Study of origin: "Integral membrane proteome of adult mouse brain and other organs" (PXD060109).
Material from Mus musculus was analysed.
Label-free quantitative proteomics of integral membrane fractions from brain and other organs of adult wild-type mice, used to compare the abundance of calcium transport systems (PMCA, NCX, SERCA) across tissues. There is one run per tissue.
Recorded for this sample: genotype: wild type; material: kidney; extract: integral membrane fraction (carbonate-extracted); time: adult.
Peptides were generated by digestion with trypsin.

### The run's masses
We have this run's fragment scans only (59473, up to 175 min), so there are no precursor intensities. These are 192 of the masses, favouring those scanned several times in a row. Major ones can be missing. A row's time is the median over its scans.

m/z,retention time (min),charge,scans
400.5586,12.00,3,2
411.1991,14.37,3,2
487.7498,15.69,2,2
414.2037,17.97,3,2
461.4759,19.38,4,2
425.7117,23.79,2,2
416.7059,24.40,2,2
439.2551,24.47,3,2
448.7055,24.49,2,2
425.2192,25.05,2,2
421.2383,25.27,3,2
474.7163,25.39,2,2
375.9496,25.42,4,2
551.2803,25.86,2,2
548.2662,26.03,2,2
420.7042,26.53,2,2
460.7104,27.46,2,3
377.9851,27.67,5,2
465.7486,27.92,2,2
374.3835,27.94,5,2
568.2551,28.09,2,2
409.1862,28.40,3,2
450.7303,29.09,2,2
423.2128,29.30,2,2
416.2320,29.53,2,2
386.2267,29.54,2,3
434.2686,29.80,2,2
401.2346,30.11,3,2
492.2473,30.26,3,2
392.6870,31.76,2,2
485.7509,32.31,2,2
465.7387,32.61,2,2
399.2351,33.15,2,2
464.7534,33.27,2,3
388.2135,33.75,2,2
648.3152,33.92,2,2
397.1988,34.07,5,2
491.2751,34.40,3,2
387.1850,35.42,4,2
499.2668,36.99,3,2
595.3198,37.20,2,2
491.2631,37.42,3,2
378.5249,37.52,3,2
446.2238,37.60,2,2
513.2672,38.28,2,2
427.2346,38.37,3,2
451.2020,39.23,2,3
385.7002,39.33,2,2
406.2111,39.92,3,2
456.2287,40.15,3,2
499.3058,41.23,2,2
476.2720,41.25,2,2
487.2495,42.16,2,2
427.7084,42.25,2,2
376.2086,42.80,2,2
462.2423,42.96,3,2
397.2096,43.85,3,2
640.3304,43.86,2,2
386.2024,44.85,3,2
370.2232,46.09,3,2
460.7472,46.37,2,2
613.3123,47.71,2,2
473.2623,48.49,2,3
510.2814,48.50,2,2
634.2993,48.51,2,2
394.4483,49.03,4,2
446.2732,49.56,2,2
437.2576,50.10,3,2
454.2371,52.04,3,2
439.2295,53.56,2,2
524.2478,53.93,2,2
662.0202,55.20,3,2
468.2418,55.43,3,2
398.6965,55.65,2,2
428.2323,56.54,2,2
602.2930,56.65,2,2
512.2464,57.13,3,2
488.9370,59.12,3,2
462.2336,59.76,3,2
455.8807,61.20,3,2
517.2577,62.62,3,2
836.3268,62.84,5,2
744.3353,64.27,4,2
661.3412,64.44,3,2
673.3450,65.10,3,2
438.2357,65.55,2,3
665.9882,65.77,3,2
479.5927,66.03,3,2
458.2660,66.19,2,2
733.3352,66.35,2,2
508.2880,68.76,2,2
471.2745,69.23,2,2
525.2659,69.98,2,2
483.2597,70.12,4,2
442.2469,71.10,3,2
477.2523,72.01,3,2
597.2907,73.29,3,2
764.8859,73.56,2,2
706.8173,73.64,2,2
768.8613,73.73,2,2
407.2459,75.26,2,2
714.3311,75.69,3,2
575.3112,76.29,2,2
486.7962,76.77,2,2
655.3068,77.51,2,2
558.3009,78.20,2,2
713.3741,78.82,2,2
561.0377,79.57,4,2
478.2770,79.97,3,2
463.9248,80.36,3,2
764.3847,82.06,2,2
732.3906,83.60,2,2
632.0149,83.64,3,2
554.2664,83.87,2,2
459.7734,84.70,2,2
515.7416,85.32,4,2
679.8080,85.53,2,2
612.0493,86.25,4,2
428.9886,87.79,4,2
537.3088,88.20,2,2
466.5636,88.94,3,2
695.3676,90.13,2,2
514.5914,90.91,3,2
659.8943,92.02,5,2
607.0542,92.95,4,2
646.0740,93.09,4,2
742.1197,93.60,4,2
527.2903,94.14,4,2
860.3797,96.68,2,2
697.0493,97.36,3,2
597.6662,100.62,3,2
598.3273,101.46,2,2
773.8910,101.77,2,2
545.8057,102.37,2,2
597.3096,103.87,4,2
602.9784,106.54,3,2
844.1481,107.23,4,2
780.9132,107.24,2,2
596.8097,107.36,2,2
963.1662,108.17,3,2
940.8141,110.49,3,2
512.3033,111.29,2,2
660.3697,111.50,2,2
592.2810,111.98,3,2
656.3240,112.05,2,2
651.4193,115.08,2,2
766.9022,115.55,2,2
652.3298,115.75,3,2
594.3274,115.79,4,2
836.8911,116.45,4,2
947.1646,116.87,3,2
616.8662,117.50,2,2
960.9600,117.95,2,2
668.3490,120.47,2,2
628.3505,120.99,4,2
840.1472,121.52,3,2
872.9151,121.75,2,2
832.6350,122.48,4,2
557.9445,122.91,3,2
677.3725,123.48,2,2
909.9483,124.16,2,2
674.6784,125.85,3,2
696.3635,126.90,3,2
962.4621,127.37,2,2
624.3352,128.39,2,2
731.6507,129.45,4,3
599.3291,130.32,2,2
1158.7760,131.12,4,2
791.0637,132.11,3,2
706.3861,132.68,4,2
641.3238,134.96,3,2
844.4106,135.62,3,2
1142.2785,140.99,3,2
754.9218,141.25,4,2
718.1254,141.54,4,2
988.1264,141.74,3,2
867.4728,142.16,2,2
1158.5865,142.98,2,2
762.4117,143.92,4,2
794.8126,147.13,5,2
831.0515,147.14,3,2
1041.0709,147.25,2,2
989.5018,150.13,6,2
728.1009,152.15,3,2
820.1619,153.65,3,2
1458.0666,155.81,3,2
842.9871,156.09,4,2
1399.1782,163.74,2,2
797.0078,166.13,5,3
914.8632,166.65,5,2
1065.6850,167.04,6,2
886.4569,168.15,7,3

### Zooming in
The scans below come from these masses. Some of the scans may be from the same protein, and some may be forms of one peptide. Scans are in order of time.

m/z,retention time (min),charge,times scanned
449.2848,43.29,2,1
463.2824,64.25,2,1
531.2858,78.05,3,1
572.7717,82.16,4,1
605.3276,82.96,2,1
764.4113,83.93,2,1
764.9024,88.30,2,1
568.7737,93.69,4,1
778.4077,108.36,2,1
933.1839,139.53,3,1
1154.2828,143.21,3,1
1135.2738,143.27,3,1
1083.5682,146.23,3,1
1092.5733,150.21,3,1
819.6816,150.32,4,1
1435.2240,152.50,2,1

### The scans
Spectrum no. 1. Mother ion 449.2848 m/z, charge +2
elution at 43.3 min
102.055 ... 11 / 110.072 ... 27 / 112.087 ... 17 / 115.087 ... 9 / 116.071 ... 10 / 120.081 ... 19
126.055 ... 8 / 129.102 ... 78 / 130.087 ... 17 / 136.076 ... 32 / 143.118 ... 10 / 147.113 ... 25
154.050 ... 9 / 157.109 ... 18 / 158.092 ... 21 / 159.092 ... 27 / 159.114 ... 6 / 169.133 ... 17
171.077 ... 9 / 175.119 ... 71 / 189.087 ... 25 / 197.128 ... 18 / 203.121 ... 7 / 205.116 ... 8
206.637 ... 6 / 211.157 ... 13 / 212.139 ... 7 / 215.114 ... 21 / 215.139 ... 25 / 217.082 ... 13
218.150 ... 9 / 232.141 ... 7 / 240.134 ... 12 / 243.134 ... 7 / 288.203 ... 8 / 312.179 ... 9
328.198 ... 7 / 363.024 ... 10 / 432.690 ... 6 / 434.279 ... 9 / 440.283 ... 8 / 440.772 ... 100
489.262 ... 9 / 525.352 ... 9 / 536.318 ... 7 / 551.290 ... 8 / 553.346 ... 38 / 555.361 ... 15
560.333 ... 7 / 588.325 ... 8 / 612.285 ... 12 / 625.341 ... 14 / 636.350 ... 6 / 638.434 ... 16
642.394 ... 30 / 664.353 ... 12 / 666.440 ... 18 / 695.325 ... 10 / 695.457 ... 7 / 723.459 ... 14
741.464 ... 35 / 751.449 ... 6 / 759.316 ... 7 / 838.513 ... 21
ID: RVSPLIGR - 0.99
Labelled peaks:
* 112.087 = imm R-NH3
* 157.109 = y1-H2O
* 158.092 = y1-NH3
* 175.119 = y1
* 215.114 = y2-NH3
* 232.141 = y2
* 328.198 = y3-NH3
* 440.283 = precursor-H2O(2+)
* 440.772 = precursor-NH3(2+)
* 525.352 = a5
* 536.318 = b5-NH3
* 553.346 = b5
* 555.361 = y5
* 642.394 = y6
* 695.457 = a7
* 723.459 = b7
* 741.464 = y7

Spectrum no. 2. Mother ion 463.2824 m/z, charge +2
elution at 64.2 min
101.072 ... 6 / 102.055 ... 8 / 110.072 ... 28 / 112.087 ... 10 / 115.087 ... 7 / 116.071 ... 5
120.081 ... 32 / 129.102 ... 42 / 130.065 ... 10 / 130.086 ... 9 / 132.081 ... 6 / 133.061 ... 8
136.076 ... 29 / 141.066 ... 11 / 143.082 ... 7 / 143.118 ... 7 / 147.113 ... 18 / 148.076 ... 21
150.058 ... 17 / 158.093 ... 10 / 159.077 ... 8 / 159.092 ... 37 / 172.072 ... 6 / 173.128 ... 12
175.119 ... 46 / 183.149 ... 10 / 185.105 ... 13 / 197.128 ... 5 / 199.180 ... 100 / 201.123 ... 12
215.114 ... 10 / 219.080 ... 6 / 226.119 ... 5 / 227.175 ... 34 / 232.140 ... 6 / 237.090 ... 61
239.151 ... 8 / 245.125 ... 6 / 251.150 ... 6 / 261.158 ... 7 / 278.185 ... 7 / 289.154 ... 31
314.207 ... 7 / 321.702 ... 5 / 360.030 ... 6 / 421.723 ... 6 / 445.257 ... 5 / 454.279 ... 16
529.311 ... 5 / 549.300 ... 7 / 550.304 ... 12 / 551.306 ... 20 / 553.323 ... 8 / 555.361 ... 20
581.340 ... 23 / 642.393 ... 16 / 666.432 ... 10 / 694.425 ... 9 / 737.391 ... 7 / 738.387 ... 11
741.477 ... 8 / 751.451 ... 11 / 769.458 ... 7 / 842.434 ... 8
Relative to scan 1, the neutral mass is about 28.00 Da heavier. Shared peaks include that scan's y1, y2, y5 and y6. Moved by the same mass: that scan's b5 to 581.340, b7 to 751.451.
ID: [+27.9949]-RVSPLIGR - 0.60
Labelled peaks:
* 112.087 = imm R-NH3
* 158.093 = y1-NH3
* 175.119 = y1
* 185.105 = b1
* 215.114 = y2-NH3
* 226.119 = b4-NH3(2+)
* 232.140 = y2
* 278.185 = y5(2+)
* 321.702 = y6(2+)
* 454.279 = precursor-H2O(2+)
* 555.361 = y5
* 581.340 = b5
* 642.393 = y6
* 666.432 = a6
* 694.425 = b6
* 751.451 = b7

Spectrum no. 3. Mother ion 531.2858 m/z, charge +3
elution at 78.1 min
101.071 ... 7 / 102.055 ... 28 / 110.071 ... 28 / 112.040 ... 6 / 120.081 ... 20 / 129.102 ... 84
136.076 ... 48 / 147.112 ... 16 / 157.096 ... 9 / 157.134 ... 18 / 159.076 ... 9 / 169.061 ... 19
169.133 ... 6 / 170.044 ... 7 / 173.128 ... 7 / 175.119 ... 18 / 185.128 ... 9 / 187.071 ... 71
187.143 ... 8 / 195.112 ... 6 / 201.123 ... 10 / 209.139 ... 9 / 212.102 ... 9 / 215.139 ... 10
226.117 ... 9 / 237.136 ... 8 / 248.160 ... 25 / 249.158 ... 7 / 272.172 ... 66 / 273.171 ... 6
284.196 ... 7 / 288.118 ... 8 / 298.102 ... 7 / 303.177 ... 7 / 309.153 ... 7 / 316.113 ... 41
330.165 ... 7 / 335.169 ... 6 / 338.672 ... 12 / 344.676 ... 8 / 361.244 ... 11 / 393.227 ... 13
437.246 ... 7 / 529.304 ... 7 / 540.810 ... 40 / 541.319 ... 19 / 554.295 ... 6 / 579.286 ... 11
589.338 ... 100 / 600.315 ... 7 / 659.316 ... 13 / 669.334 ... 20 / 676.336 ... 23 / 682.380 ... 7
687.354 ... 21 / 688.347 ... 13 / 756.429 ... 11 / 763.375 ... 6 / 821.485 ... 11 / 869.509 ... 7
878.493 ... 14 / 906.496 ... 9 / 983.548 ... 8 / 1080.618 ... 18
ID: [+42.0106]-SGEVPPNINIKEPR - 0.99
Labelled peaks:
* 102.055 = a1
* 159.076 = a2
* 169.061 = b2-H2O
* 175.119 = y1
* 187.071 = b2
* 195.112 = int. PP
* 212.102 = int. PN
* 272.172 = y2
* 288.118 = a3
* 298.102 = b3-H2O
* 309.153 = int. PPN
* 316.113 = b3
* 529.304 = y4
* 540.810 = y9(2+)
* 589.338 = y10(2+)
* 756.429 = y6
* 869.509 = y7
* 983.548 = y8
* 1080.618 = y9

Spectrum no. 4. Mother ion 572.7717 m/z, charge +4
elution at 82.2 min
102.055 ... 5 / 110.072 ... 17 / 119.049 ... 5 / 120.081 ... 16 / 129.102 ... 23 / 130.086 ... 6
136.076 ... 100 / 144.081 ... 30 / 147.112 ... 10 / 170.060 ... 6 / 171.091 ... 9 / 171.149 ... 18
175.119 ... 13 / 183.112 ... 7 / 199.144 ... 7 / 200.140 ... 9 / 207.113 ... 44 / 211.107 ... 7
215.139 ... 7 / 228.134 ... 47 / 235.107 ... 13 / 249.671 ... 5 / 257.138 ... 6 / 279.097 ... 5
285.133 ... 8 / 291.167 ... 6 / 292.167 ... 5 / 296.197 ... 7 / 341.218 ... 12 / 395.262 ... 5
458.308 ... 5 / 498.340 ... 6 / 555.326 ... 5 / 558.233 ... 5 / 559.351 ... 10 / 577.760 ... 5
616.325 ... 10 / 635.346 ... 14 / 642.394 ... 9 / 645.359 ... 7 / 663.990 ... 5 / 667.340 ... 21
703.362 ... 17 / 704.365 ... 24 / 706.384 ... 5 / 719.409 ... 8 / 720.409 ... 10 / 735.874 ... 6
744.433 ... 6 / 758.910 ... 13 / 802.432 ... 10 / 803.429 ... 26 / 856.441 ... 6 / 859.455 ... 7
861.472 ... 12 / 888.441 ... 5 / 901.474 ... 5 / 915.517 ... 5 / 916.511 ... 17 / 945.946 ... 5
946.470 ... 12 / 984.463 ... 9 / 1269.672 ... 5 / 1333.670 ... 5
ID: YAYDSAFHPDTGEKM[+15.9949]TLIGR - 0.90
Labelled peaks:
* 102.055 = imm E
* 110.072 = imm H
* 120.081 = imm F
* 136.076 = imm Y
* 175.119 = y1
* 207.113 = a2
* 235.107 = b2
* 458.308 = y4
* 559.351 = y5
* 642.394 = y6-CH4SO
* 667.340 = y12(2+)
* 706.384 = y6
* 735.874 = y13(2+)
* 856.441 = y16-CH4SO(2+)
* 888.441 = y16(2+)
* 945.946 = y17(2+)
* 1269.672 = y12-CH4SO
* 1333.670 = y12

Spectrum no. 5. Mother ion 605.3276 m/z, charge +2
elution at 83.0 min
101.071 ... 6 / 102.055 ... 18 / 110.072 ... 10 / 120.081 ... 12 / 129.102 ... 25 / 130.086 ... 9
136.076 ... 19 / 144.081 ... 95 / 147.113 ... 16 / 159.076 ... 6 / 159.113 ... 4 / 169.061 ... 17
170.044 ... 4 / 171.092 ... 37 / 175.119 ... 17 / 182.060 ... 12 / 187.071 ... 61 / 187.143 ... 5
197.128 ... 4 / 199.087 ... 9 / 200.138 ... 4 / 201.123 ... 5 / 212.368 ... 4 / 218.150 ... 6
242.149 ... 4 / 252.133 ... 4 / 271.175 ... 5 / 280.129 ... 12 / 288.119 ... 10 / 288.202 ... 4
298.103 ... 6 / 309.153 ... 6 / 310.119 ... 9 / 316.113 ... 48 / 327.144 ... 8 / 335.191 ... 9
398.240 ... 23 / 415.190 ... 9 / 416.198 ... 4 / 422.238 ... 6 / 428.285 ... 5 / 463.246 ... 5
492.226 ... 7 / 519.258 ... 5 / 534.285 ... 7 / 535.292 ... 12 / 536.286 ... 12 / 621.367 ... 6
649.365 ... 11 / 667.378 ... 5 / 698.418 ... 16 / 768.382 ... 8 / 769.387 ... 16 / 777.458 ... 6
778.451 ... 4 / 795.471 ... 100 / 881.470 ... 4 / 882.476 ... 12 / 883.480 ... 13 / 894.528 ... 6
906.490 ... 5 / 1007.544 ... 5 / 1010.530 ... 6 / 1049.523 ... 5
Against scan 3, this peptide measures about 382.19 Da lighter. The peaks in common include that scan's b2 and b3. Shifted by that mass, divided by the ion's charge: that scan's y4 to 147.113 (y1 here), y9 to 698.418 (y6 here), y10(2+) to 398.240 (y7(2+) here).
ID: [+42.0106]-SGEVPPNINIK - 0.99
Labelled peaks:
* 102.055 = a1
* 129.102 = y1-H2O
* 130.086 = y1-NH3
* 147.113 = y1
* 159.076 = a2
* 169.061 = b2-H2O
* 187.071 = b2
* 197.128 = int. VP
* 288.119 = a3
* 298.103 = b3-H2O
* 309.153 = int. PPN
* 316.113 = b3
* 398.240 = y7(2+)
* 422.238 = int. PPNI
* 536.286 = int. PPNIN
* 649.365 = int. PPNINI
* 698.418 = y6
* 778.451 = y7-NH3
* 795.471 = y7

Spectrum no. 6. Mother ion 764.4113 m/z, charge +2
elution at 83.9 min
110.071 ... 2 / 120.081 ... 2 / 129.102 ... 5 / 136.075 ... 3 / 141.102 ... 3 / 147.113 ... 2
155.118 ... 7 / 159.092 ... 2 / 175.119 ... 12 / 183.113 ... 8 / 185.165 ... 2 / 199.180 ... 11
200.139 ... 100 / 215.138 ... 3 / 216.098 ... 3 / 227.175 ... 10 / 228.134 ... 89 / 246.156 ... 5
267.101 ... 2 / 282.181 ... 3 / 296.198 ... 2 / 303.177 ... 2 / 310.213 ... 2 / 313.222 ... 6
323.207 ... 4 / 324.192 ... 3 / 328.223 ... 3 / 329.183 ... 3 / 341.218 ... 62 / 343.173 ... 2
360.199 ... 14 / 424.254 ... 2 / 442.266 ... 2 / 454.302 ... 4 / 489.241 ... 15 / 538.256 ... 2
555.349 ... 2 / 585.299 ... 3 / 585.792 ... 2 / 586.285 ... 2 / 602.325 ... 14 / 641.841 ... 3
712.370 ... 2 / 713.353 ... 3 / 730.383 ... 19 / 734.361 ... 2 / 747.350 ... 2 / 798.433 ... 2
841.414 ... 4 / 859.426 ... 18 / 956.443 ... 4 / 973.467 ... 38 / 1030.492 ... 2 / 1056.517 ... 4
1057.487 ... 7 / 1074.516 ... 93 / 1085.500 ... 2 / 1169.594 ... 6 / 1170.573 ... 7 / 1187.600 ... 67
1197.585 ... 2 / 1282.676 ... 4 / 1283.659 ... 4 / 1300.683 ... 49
ID: NILLTNEQLENAR - 0.99
Labelled peaks:
* 175.119 = y1
* 199.180 = int. IL-CO
* 200.139 = a2
* 215.138 = int. LT
* 216.098 = int. TN
* 227.175 = int. IL
* 228.134 = b2
* 246.156 = y2
* 310.213 = int. LLT-H2O
* 313.222 = a3
* 323.207 = b3-H2O
* 324.192 = b3-NH3
* 328.223 = int. LLT
* 329.183 = int. LTN
* 341.218 = b3
* 343.173 = y3-NH3
* 360.199 = y3
* 442.266 = int. LLTN
* 454.302 = b4
* 489.241 = y4
* 555.349 = b5
* 585.299 = y5-NH3
* 585.792 = y10-NH3(2+)
* 602.325 = y5
* 641.841 = y11-H2O(2+)
* 712.370 = y6-H2O
* 713.353 = y6-NH3
* 730.383 = y6
* 798.433 = b7
* 841.414 = y7-H2O
* 859.426 = y7
* 956.443 = y8-NH3
* 973.467 = y8
* 1057.487 = y9-NH3
* 1074.516 = y9
* 1169.594 = y10-H2O
* 1170.573 = y10-NH3
* 1187.600 = y10
* 1283.659 = y11-NH3
* 1300.683 = y11

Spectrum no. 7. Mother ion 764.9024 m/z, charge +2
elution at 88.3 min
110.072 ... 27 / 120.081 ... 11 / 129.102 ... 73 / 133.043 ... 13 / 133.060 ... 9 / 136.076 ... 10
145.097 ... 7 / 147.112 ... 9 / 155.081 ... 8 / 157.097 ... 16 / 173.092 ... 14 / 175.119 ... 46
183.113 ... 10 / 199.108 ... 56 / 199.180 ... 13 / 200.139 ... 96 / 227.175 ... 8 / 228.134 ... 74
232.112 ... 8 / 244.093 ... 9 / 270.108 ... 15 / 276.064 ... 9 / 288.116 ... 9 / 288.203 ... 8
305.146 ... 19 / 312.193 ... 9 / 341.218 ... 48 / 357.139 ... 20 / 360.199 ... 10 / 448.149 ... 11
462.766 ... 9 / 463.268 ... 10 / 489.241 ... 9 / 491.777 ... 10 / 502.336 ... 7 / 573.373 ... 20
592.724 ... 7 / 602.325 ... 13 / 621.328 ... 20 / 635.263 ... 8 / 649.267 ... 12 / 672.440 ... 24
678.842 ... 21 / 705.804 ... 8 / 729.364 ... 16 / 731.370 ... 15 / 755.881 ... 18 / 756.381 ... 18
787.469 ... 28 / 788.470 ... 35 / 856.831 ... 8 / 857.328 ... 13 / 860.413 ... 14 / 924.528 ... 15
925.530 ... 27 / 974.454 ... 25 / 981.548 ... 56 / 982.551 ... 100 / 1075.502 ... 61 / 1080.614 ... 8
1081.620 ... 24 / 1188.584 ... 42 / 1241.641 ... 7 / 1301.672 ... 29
Compared with scan 6, this peptide measures about 0.98 Da heavier. The peaks in common include that scan's b2, b3, y1, y3, y4 and y5. Moved by the same mass: that scan's y6 to 731.370, y7 to 860.413, y8 to 974.454, y9 to 1075.502, y10 to 1188.584.
ID: NILLTNEQ[+0.9840]LENAR - 0.99
Labelled peaks:
* 175.119 = y1
* 200.139 = a2
* 228.134 = b2
* 341.218 = b3
* 360.199 = y3
* 489.241 = y4
* 602.325 = y5
* 731.370 = y6
* 756.381 = precursor-NH3(2+)
* 860.413 = y7
* 974.454 = y8
* 1075.502 = y9
* 1188.584 = y10
* 1301.672 = y11

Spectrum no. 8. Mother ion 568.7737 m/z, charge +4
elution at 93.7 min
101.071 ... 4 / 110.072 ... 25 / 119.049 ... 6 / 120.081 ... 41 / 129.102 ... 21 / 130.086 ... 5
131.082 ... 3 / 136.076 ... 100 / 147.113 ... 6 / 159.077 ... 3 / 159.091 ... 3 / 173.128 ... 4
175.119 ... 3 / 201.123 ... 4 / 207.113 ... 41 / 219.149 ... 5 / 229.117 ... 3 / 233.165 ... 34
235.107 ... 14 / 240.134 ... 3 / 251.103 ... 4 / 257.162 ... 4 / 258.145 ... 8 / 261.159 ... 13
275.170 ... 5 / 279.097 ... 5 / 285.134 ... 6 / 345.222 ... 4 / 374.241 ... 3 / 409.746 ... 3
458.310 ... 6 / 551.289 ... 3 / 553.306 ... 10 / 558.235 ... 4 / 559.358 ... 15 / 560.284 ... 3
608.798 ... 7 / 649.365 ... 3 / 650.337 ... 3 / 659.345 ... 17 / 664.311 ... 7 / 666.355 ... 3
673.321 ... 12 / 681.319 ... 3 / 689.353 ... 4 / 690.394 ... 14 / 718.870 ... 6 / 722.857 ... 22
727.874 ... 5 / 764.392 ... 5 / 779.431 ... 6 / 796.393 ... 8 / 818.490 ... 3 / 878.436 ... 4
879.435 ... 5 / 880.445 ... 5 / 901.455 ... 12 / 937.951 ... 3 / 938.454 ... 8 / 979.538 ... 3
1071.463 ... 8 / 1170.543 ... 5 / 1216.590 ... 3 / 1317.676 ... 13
Relative to scan 4, the neutral mass is about 15.99 Da lighter. The peaks in common include that scan's b2, y1, y4 and y5. Moved by the same mass, divided by the ion's charge: that scan's y6 to 690.394, y12 to 1317.676, y12(2+) to 659.345, y13(2+) to 727.874, y16(2+) to 880.445.
ID: YAYDSAFHPDTGEKMTLIGR - 0.99
Labelled peaks:
* 110.072 = imm H
* 120.081 = imm F
* 131.082 = int. SA-CO
* 136.076 = imm Y
* 159.077 = int. SA
* 175.119 = y1
* 207.113 = a2
* 235.107 = b2
* 240.134 = int. EK-H2O
* 251.103 = int. YD-CO
* 258.145 = int. EK
* 279.097 = int. YD
* 285.134 = int. FH
* 345.222 = y3
* 409.746 = y7(2+)
* 458.310 = y4
* 553.306 = y10(2+)
* 559.358 = y5
* 650.337 = y12-H2O(2+)
* 659.345 = y12(2+)
* 690.394 = y6
* 718.870 = y13-H2O(2+)
* 727.874 = y13(2+)
* 818.490 = y7
* 880.445 = y16(2+)
* 937.951 = y17(2+)
* 1317.676 = y12

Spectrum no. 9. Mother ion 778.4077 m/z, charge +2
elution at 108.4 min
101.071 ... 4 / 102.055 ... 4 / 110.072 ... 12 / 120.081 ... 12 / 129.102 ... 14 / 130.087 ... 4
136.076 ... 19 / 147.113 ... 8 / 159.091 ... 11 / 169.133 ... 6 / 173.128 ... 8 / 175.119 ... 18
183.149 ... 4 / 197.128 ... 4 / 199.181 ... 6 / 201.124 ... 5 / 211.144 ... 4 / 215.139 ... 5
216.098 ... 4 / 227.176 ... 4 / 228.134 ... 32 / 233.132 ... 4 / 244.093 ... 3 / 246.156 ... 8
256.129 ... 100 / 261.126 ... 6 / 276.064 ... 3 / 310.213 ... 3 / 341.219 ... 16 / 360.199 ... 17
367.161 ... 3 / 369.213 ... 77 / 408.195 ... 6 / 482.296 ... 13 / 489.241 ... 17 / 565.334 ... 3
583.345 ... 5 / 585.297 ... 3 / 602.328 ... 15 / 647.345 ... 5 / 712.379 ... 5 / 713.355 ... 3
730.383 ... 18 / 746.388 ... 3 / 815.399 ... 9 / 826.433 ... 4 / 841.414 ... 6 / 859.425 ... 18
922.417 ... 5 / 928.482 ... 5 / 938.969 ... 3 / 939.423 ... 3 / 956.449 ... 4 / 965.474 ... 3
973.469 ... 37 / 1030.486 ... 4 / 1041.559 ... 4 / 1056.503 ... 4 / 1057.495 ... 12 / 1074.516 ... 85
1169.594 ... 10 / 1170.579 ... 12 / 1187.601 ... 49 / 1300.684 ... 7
Compared with scan 6, the neutral mass is about 27.99 Da heavier. Shared peaks include scan 6's y4, y5, y6, y7, y8, y9, y10 and y11. Moved by the same mass: that scan's b2 to 256.129, b3 to 369.213, b4 to 482.296, b5 to 583.345, b7 to 826.433.
ID: [+27.9949]-NILLTNEQLENAR - 0.90
Labelled peaks:
* 101.071 = imm Q
* 102.055 = imm E
* 175.119 = y1
* 197.128 = int. LT-H2O
* 199.181 = int. IL-CO
* 215.139 = int. LT
* 216.098 = int. TN
* 227.176 = int. IL
* 228.134 = a2
* 244.093 = int. NE
* 246.156 = y2
* 256.129 = b2
* 341.219 = a3
* 360.199 = y3
* 369.213 = b3
* 482.296 = b4
* 489.241 = y4
* 565.334 = b5-H2O
* 583.345 = b5
* 585.297 = y5-NH3
* 602.328 = y5
* 712.379 = y6-H2O
* 713.355 = y6-NH3
* 730.383 = y6
* 826.433 = b7
* 841.414 = y7-H2O
* 859.425 = y7
* 956.449 = y8-NH3
* 973.469 = y8
* 1056.503 = y9-H2O
* 1057.495 = y9-NH3
* 1074.516 = y9
* 1169.594 = y10-H2O
* 1170.579 = y10-NH3
* 1187.601 = y10
* 1300.684 = y11

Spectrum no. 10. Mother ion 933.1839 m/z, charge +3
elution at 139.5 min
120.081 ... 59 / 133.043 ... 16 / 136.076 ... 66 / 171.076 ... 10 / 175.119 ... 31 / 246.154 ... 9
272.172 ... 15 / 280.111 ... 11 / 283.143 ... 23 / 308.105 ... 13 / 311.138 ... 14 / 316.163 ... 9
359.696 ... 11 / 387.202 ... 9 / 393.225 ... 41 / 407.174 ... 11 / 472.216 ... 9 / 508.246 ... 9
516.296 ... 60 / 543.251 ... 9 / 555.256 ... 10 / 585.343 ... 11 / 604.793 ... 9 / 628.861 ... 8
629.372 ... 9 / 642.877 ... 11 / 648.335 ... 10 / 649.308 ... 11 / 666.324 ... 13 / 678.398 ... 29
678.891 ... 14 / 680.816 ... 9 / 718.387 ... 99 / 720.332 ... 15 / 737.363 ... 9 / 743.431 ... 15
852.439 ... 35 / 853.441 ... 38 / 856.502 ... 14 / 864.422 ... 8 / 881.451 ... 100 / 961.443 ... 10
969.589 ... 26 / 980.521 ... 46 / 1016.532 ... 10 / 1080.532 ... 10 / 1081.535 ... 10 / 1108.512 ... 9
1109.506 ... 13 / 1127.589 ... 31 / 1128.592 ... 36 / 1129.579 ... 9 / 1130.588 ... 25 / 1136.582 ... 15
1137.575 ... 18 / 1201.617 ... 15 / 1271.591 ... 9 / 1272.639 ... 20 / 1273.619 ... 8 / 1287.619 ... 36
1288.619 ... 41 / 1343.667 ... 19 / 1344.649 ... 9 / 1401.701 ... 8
ID: VSPLIGRFVPFAAVAAANC[+57.0215]INIPLMR - 0.99
Labelled peaks:
* 120.081 = imm F
* 133.043 = imm C(cam)
* 175.119 = y1
* 316.163 = int. PFA
* 387.202 = int. PFAA
* 516.296 = y4
* 629.372 = y5
* 642.877 = b12(2+)
* 678.398 = b13(2+)
* 743.431 = y6
* 856.502 = y7
* 969.589 = b9
* 1016.532 = y8
* 1130.588 = y9
* 1201.617 = y10
* 1272.639 = y11
* 1343.667 = y12
Apparently also in the isolation window: YFAGNLASGGAAGATSLC[+57.0215]FVYPLDFAR (3+, m/z 932.79): y2 246.154, b2 311.138, y3 393.225, b6 666.324, y6 718.387, b7 737.363, y7 881.451, y8 980.521, y9 1127.589, y10 1287.619

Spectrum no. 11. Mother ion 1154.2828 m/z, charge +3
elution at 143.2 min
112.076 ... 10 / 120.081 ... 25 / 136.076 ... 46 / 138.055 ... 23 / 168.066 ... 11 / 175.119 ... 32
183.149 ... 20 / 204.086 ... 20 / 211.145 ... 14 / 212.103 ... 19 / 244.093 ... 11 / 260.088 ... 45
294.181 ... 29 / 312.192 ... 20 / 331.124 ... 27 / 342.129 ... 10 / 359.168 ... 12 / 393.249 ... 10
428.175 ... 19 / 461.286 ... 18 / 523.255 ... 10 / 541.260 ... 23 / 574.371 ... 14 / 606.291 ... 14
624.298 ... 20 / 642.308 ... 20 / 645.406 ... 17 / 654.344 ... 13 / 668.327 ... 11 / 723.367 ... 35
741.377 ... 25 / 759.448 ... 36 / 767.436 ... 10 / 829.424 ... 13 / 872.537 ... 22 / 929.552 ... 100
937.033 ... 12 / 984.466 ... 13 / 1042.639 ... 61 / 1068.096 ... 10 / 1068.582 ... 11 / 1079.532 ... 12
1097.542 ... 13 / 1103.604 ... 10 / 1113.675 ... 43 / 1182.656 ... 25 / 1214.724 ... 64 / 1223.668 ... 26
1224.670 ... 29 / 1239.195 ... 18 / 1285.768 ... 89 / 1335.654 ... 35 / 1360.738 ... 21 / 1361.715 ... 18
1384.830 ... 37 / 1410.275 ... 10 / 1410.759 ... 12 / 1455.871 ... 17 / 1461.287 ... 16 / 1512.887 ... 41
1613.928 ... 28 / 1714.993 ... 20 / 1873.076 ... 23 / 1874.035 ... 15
ID: SGDAPLTVNELGTAYVSATTGAVATALGLNALTK[+57.0215]R - 0.75
Labelled peaks:
* 136.076 = imm Y
* 175.119 = y1
* 183.149 = int. PL-CO
* 211.145 = int. PL
* 244.093 = int. NE
* 260.088 = b3
* 294.181 = int. PLT-H2O
* 312.192 = int. PLT
* 331.124 = b4
* 428.175 = b5
* 461.286 = y3
* 523.255 = b6-H2O
* 541.260 = b6
* 574.371 = y4
* 624.298 = b7-H2O
* 642.308 = b7
* 645.406 = y5
* 654.344 = int. PLTVNE
* 723.367 = b8-H2O
* 741.377 = b8
* 759.448 = y6
* 872.537 = y7
* 929.552 = y8
* 937.033 = y19(2+)
* 984.466 = b10
* 1042.639 = y9
* 1068.096 = y21(2+)
* 1079.532 = b11-H2O
* 1097.542 = b11
* 1103.604 = y22(2+)
* 1113.675 = y10
* 1182.656 = y24(2+)
* 1214.724 = y11
* 1239.195 = y25(2+)
* 1285.768 = y12
* 1360.738 = y27(2+)
* 1384.830 = y13
* 1410.275 = y28(2+)
* 1455.871 = y14
* 1512.887 = y15
* 1613.928 = y16
* 1714.993 = y17
* 1873.076 = y19

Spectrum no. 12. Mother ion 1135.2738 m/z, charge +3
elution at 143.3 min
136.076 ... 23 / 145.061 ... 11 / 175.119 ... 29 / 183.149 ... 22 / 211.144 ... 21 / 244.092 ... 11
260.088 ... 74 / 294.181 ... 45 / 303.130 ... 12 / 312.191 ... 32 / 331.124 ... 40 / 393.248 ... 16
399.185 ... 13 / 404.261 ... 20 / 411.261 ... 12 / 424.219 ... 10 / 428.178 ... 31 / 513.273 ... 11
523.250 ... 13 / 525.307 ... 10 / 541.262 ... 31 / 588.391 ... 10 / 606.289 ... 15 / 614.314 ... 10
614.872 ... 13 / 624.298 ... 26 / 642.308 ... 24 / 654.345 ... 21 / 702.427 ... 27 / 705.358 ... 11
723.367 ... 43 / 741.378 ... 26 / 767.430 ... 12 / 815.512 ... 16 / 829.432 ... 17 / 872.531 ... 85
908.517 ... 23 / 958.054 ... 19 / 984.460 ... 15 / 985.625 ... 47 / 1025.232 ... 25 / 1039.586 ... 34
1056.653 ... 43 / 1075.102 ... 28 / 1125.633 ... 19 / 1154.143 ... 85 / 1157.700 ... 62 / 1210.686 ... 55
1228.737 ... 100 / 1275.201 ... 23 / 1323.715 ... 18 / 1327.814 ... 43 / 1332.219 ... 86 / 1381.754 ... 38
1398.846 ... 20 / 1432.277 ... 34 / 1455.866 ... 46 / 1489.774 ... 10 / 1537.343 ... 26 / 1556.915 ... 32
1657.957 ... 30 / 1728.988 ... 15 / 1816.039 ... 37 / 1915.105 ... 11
ID: SGDAPLTVNELGTAYVSATTGAVATALGLNALTKR - 0.99
Labelled peaks:
* 136.076 = imm Y
* 145.061 = b2
* 175.119 = y1
* 183.149 = int. PL-CO
* 211.144 = int. PL
* 244.092 = int. NE
* 260.088 = b3
* 294.181 = int. PLT-H2O
* 303.130 = a4
* 312.191 = int. PLT
* 331.124 = b4
* 404.261 = y3
* 411.261 = int. PLTV
* 428.178 = b5
* 523.250 = b6-H2O
* 525.307 = int. PLTVN
* 541.262 = b6
* 614.314 = a7
* 614.872 = y12(2+)
* 624.298 = b7-H2O
* 642.308 = b7
* 654.345 = int. PLTVNE
* 702.427 = y6
* 723.367 = b8-H2O
* 741.378 = b8
* 815.512 = y7
* 872.531 = y8
* 908.517 = y19(2+)
* 958.054 = y20(2+)
* 984.460 = b10
* 985.625 = y9
* 1039.586 = y21(2+)
* 1056.653 = y10
* 1075.102 = y22(2+)
* 1125.633 = y23(2+)
* 1154.143 = y24(2+)
* 1157.700 = y11
* 1210.686 = y25(2+)
* 1228.737 = y12
* 1275.201 = y26(2+)
* 1323.715 = y27-NH3(2+)
* 1327.814 = y13
* 1332.219 = y27(2+)
* 1381.754 = y28(2+)
* 1398.846 = y14
* 1432.277 = y29(2+)
* 1455.866 = y15
* 1537.343 = y31(2+)
* 1556.915 = y16
* 1657.957 = y17
* 1728.988 = y18
* 1816.039 = y19
* 1915.105 = y20

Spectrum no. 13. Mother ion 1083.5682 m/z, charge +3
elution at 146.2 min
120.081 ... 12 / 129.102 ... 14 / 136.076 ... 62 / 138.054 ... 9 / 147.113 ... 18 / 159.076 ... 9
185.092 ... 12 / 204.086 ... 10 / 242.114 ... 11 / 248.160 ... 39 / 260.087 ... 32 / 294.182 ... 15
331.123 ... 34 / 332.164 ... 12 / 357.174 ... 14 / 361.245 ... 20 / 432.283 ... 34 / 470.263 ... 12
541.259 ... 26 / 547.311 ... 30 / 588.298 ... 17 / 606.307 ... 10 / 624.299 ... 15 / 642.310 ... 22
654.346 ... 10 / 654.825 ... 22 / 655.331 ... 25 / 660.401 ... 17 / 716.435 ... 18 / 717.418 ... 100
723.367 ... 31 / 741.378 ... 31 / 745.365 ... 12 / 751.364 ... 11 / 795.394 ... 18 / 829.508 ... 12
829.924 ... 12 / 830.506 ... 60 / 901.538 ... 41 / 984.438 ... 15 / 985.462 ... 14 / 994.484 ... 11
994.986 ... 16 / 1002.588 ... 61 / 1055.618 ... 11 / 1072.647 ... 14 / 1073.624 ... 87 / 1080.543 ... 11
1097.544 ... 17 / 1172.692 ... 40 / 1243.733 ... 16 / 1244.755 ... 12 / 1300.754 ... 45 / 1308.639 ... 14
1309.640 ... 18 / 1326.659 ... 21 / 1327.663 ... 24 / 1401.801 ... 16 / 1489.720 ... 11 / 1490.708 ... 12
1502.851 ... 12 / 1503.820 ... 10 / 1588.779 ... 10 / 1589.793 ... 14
Relative to scan 12, this peptide measures about 155.12 Da lighter. The peaks in common include scan 12's b3, b4, b6, b7 and b8. Moved by the same mass: that scan's y6 to 547.311 (y5 here), y7 to 660.401 (y6 here), y8 to 717.418 (y7 here), y9 to 830.506 (y8 here), y10 to 901.538 (y9 here).
ID: SGDAPLTVNELGTAYVSATTGAVATALGLN[+0.9840]ALTK - 0.99
Labelled peaks:
* 129.102 = y1-H2O
* 136.076 = imm Y
* 147.113 = y1
* 159.076 = int. GT
* 248.160 = y2
* 260.087 = b3
* 331.123 = b4
* 361.245 = y3
* 432.283 = y4
* 541.259 = b6
* 547.311 = y5
* 624.299 = b7-H2O
* 642.310 = b7
* 654.346 = int. PLTVNE
* 660.401 = y6
* 717.418 = y7
* 723.367 = b8-H2O
* 741.378 = b8
* 830.506 = y8
* 901.538 = y9
* 1002.588 = y10
* 1055.618 = y11-H2O
* 1073.624 = y11
* 1097.544 = b11
* 1172.692 = y12
* 1243.733 = y13
* 1300.754 = y14
* 1308.639 = b14-H2O
* 1309.640 = b14-NH3
* 1326.659 = b14
* 1327.663 = b14 13C
* 1401.801 = y15
* 1489.720 = b15
* 1502.851 = y16
* 1588.779 = b16
* 1589.793 = b16 13C

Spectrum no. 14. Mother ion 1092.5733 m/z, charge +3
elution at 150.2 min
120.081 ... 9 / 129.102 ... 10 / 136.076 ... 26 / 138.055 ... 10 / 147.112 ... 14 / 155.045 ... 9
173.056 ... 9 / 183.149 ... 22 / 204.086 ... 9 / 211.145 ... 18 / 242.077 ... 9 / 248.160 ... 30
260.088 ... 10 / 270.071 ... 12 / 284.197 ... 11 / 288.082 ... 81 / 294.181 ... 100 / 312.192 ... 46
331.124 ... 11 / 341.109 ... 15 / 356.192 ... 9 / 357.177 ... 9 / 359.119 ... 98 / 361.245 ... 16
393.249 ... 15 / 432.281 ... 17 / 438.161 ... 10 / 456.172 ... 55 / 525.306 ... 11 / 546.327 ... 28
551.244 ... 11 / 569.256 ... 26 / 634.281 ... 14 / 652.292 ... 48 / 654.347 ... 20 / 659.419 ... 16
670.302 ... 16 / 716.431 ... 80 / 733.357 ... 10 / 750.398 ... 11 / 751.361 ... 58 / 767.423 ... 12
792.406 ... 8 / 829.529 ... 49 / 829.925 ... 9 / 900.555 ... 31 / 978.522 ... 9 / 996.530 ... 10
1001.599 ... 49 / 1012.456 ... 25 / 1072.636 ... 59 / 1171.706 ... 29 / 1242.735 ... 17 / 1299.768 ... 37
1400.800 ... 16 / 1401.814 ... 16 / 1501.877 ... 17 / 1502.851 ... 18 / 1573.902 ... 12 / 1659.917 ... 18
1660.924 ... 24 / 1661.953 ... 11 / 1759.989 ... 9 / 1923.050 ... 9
Relative to scan 13, the neutral mass is about 27.02 Da heavier. The peaks in common include scan 13's y1, y2, y3 and y4.
ID: [+27.9949]-SGDAPLTVNELGTAYVSATTGAVATALGLNALTK - 0.85
Labelled peaks:
* 129.102 = y1-H2O
* 136.076 = imm Y
* 147.112 = y1
* 155.045 = b2-H2O
* 173.056 = b2
* 183.149 = int. PL-CO
* 211.145 = int. PL
* 248.160 = y2
* 260.088 = a3
* 270.071 = b3-H2O
* 284.197 = int. LGL
* 288.082 = b3
* 294.181 = int. PLT-H2O
* 312.192 = int. PLT
* 331.124 = a4
* 341.109 = b4-H2O
* 356.192 = int. GLNA
* 357.177 = int. NEL
* 359.119 = b4
* 361.245 = y3
* 432.281 = y4
* 438.161 = b5-H2O
* 456.172 = b5
* 525.306 = int. PLTVN
* 546.327 = y5
* 551.244 = b6-H2O
* 569.256 = b6
* 652.292 = b7-H2O
* 654.347 = int. PLTVNE
* 670.302 = b7
* 716.431 = y7
* 751.361 = b8-H2O
* 900.555 = y9
* 1001.599 = y10
* 1012.456 = b10
* 1072.636 = y11
* 1171.706 = y12
* 1242.735 = y13
* 1299.768 = y14
* 1400.800 = y15
* 1401.814 = y15 13C
* 1659.917 = y18
* 1660.924 = y18 13C

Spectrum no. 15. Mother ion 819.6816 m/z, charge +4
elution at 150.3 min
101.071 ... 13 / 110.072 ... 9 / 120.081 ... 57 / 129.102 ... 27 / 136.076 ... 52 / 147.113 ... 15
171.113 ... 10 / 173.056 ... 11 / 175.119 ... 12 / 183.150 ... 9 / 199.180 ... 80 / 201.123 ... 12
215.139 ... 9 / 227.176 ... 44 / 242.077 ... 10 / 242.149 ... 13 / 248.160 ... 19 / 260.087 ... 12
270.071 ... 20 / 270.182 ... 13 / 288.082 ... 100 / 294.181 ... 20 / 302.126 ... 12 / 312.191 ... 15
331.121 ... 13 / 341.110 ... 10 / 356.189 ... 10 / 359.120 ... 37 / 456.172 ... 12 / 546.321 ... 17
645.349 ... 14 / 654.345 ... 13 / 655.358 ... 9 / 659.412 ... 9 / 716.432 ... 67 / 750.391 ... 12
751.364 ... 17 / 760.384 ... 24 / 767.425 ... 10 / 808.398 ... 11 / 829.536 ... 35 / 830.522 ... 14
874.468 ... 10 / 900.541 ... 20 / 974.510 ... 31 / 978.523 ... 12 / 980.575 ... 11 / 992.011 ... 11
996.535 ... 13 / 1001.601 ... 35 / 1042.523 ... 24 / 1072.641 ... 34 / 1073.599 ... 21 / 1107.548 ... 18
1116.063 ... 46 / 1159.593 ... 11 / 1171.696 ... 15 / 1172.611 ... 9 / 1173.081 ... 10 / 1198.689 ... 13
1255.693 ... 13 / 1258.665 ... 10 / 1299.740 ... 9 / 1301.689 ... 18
ID: [+27.9949]-SGDAPLTVNELGTAYVSATTGAVATALGLNALTK - 0.40
Labelled peaks:
* 129.102 = y1-H2O
* 136.076 = imm Y
* 147.113 = y1
* 171.113 = int. LG
* 173.056 = b2
* 201.123 = int. TV
* 215.139 = int. LT
* 242.149 = int. AVA
* 248.160 = y2
* 260.087 = a3
* 270.071 = b3-H2O
* 288.082 = b3
* 294.181 = int. PLT-H2O
* 312.191 = int. PLT
* 341.110 = b4-H2O
* 359.120 = b4
* 456.172 = b5
* 546.321 = y5
* 654.345 = int. PLTVNE
* 659.412 = y6
* 716.432 = y7
* 751.364 = b8-H2O
* 900.541 = y9
* 1001.601 = y10
* 1072.641 = y11
* 1107.548 = b11-H2O
* 1171.696 = y12

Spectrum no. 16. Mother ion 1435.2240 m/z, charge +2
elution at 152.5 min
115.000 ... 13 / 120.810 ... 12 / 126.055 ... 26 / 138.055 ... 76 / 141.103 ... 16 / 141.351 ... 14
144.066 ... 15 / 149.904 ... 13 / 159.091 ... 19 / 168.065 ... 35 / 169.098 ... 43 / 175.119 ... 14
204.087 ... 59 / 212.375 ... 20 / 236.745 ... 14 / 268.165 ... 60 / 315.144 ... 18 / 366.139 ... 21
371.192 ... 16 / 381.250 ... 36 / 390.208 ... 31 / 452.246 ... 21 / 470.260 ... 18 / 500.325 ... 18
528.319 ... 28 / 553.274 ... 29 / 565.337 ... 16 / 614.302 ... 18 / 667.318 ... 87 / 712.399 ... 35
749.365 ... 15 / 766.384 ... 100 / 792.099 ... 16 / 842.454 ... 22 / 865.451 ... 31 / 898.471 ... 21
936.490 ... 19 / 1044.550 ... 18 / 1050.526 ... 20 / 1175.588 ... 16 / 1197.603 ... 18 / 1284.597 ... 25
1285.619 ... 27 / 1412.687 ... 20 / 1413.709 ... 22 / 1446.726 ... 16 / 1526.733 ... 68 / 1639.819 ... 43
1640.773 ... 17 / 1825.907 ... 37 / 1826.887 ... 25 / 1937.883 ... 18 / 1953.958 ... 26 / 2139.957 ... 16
ID: TTPAVLFWQWINQSFNAVVNYTNR - 0.99
Labelled peaks:
* 141.103 = int. PA-CO
* 159.091 = imm W
* 169.098 = int. PA
* 175.119 = y1
* 268.165 = int. PAV
* 315.144 = int. WQ
* 371.192 = b4
* 381.250 = int. PAVL
* 390.208 = y3
* 452.246 = b5-H2O
* 470.260 = b5
* 528.319 = int. PAVLF
* 553.274 = y4
* 565.337 = b6-H2O
* 667.318 = y5
* 712.399 = b7-H2O
* 749.365 = y6-NH3
* 766.384 = y6
* 865.451 = y7
* 898.471 = b8-H2O
* 936.490 = y8
* 1044.550 = b9
* 1050.526 = y9
* 1197.603 = y10
* 1412.687 = y12
* 1526.733 = y13
* 1639.819 = y14
* 1825.907 = y15
* 1953.958 = y16

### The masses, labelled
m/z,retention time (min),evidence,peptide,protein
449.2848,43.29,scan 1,RVSPLIGR,Sfxn1
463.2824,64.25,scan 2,[+27.9949]-RVSPLIGR (uncertain),"Sfxn1, if the peptide is right"
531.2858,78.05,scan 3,[+42.0106]-SGEVPPNINIKEPR,Sfxn1
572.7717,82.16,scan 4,YAYDSAFHPDTGEKM[+15.9949]TLIGR,Sfxn1
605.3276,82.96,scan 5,[+42.0106]-SGEVPPNINIK,Sfxn1
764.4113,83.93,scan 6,NILLTNEQLENAR,Sfxn1
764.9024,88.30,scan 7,NILLTNEQ[+0.9840]LENAR,Sfxn1
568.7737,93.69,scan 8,YAYDSAFHPDTGEKMTLIGR,Sfxn1
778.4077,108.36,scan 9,[+27.9949]-NILLTNEQLENAR,Sfxn1
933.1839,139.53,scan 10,VSPLIGRFVPFAAVAAANC[+57.0215]INIPLMR,Sfxn1
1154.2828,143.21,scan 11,SGDAPLTVNELGTAYVSATTGAVATALGLNALTK[+57.0215]R (uncertain),"Sfxn1, if the peptide is right"
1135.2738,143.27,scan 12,SGDAPLTVNELGTAYVSATTGAVATALGLNALTKR,Sfxn1
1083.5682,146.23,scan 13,SGDAPLTVNELGTAYVSATTGAVATALGLN[+0.9840]ALTK,Sfxn1
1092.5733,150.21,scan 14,[+27.9949]-SGDAPLTVNELGTAYVSATTGAVATALGLNALTK,Sfxn1
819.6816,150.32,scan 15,[+27.9949]-SGDAPLTVNELGTAYVSATTGAVATALGLNALTK (only a guess),"Sfxn1, if the peptide is right"
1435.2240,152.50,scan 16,TTPAVLFWQWINQSFNAVVNYTNR,Sfxn1

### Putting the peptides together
- Scans 1, 3, 4, 5, 6, 7, 8, 9, 10, 12, 13, 14 and 16: 9 peptides of Sideroflexin-1 (Sfxn1, Q99JR1). These scans cover residues 2-15, 36-48, 73-92 and 113-197 of its 322 residues. Scans 2, 11 and 15 may belong here too.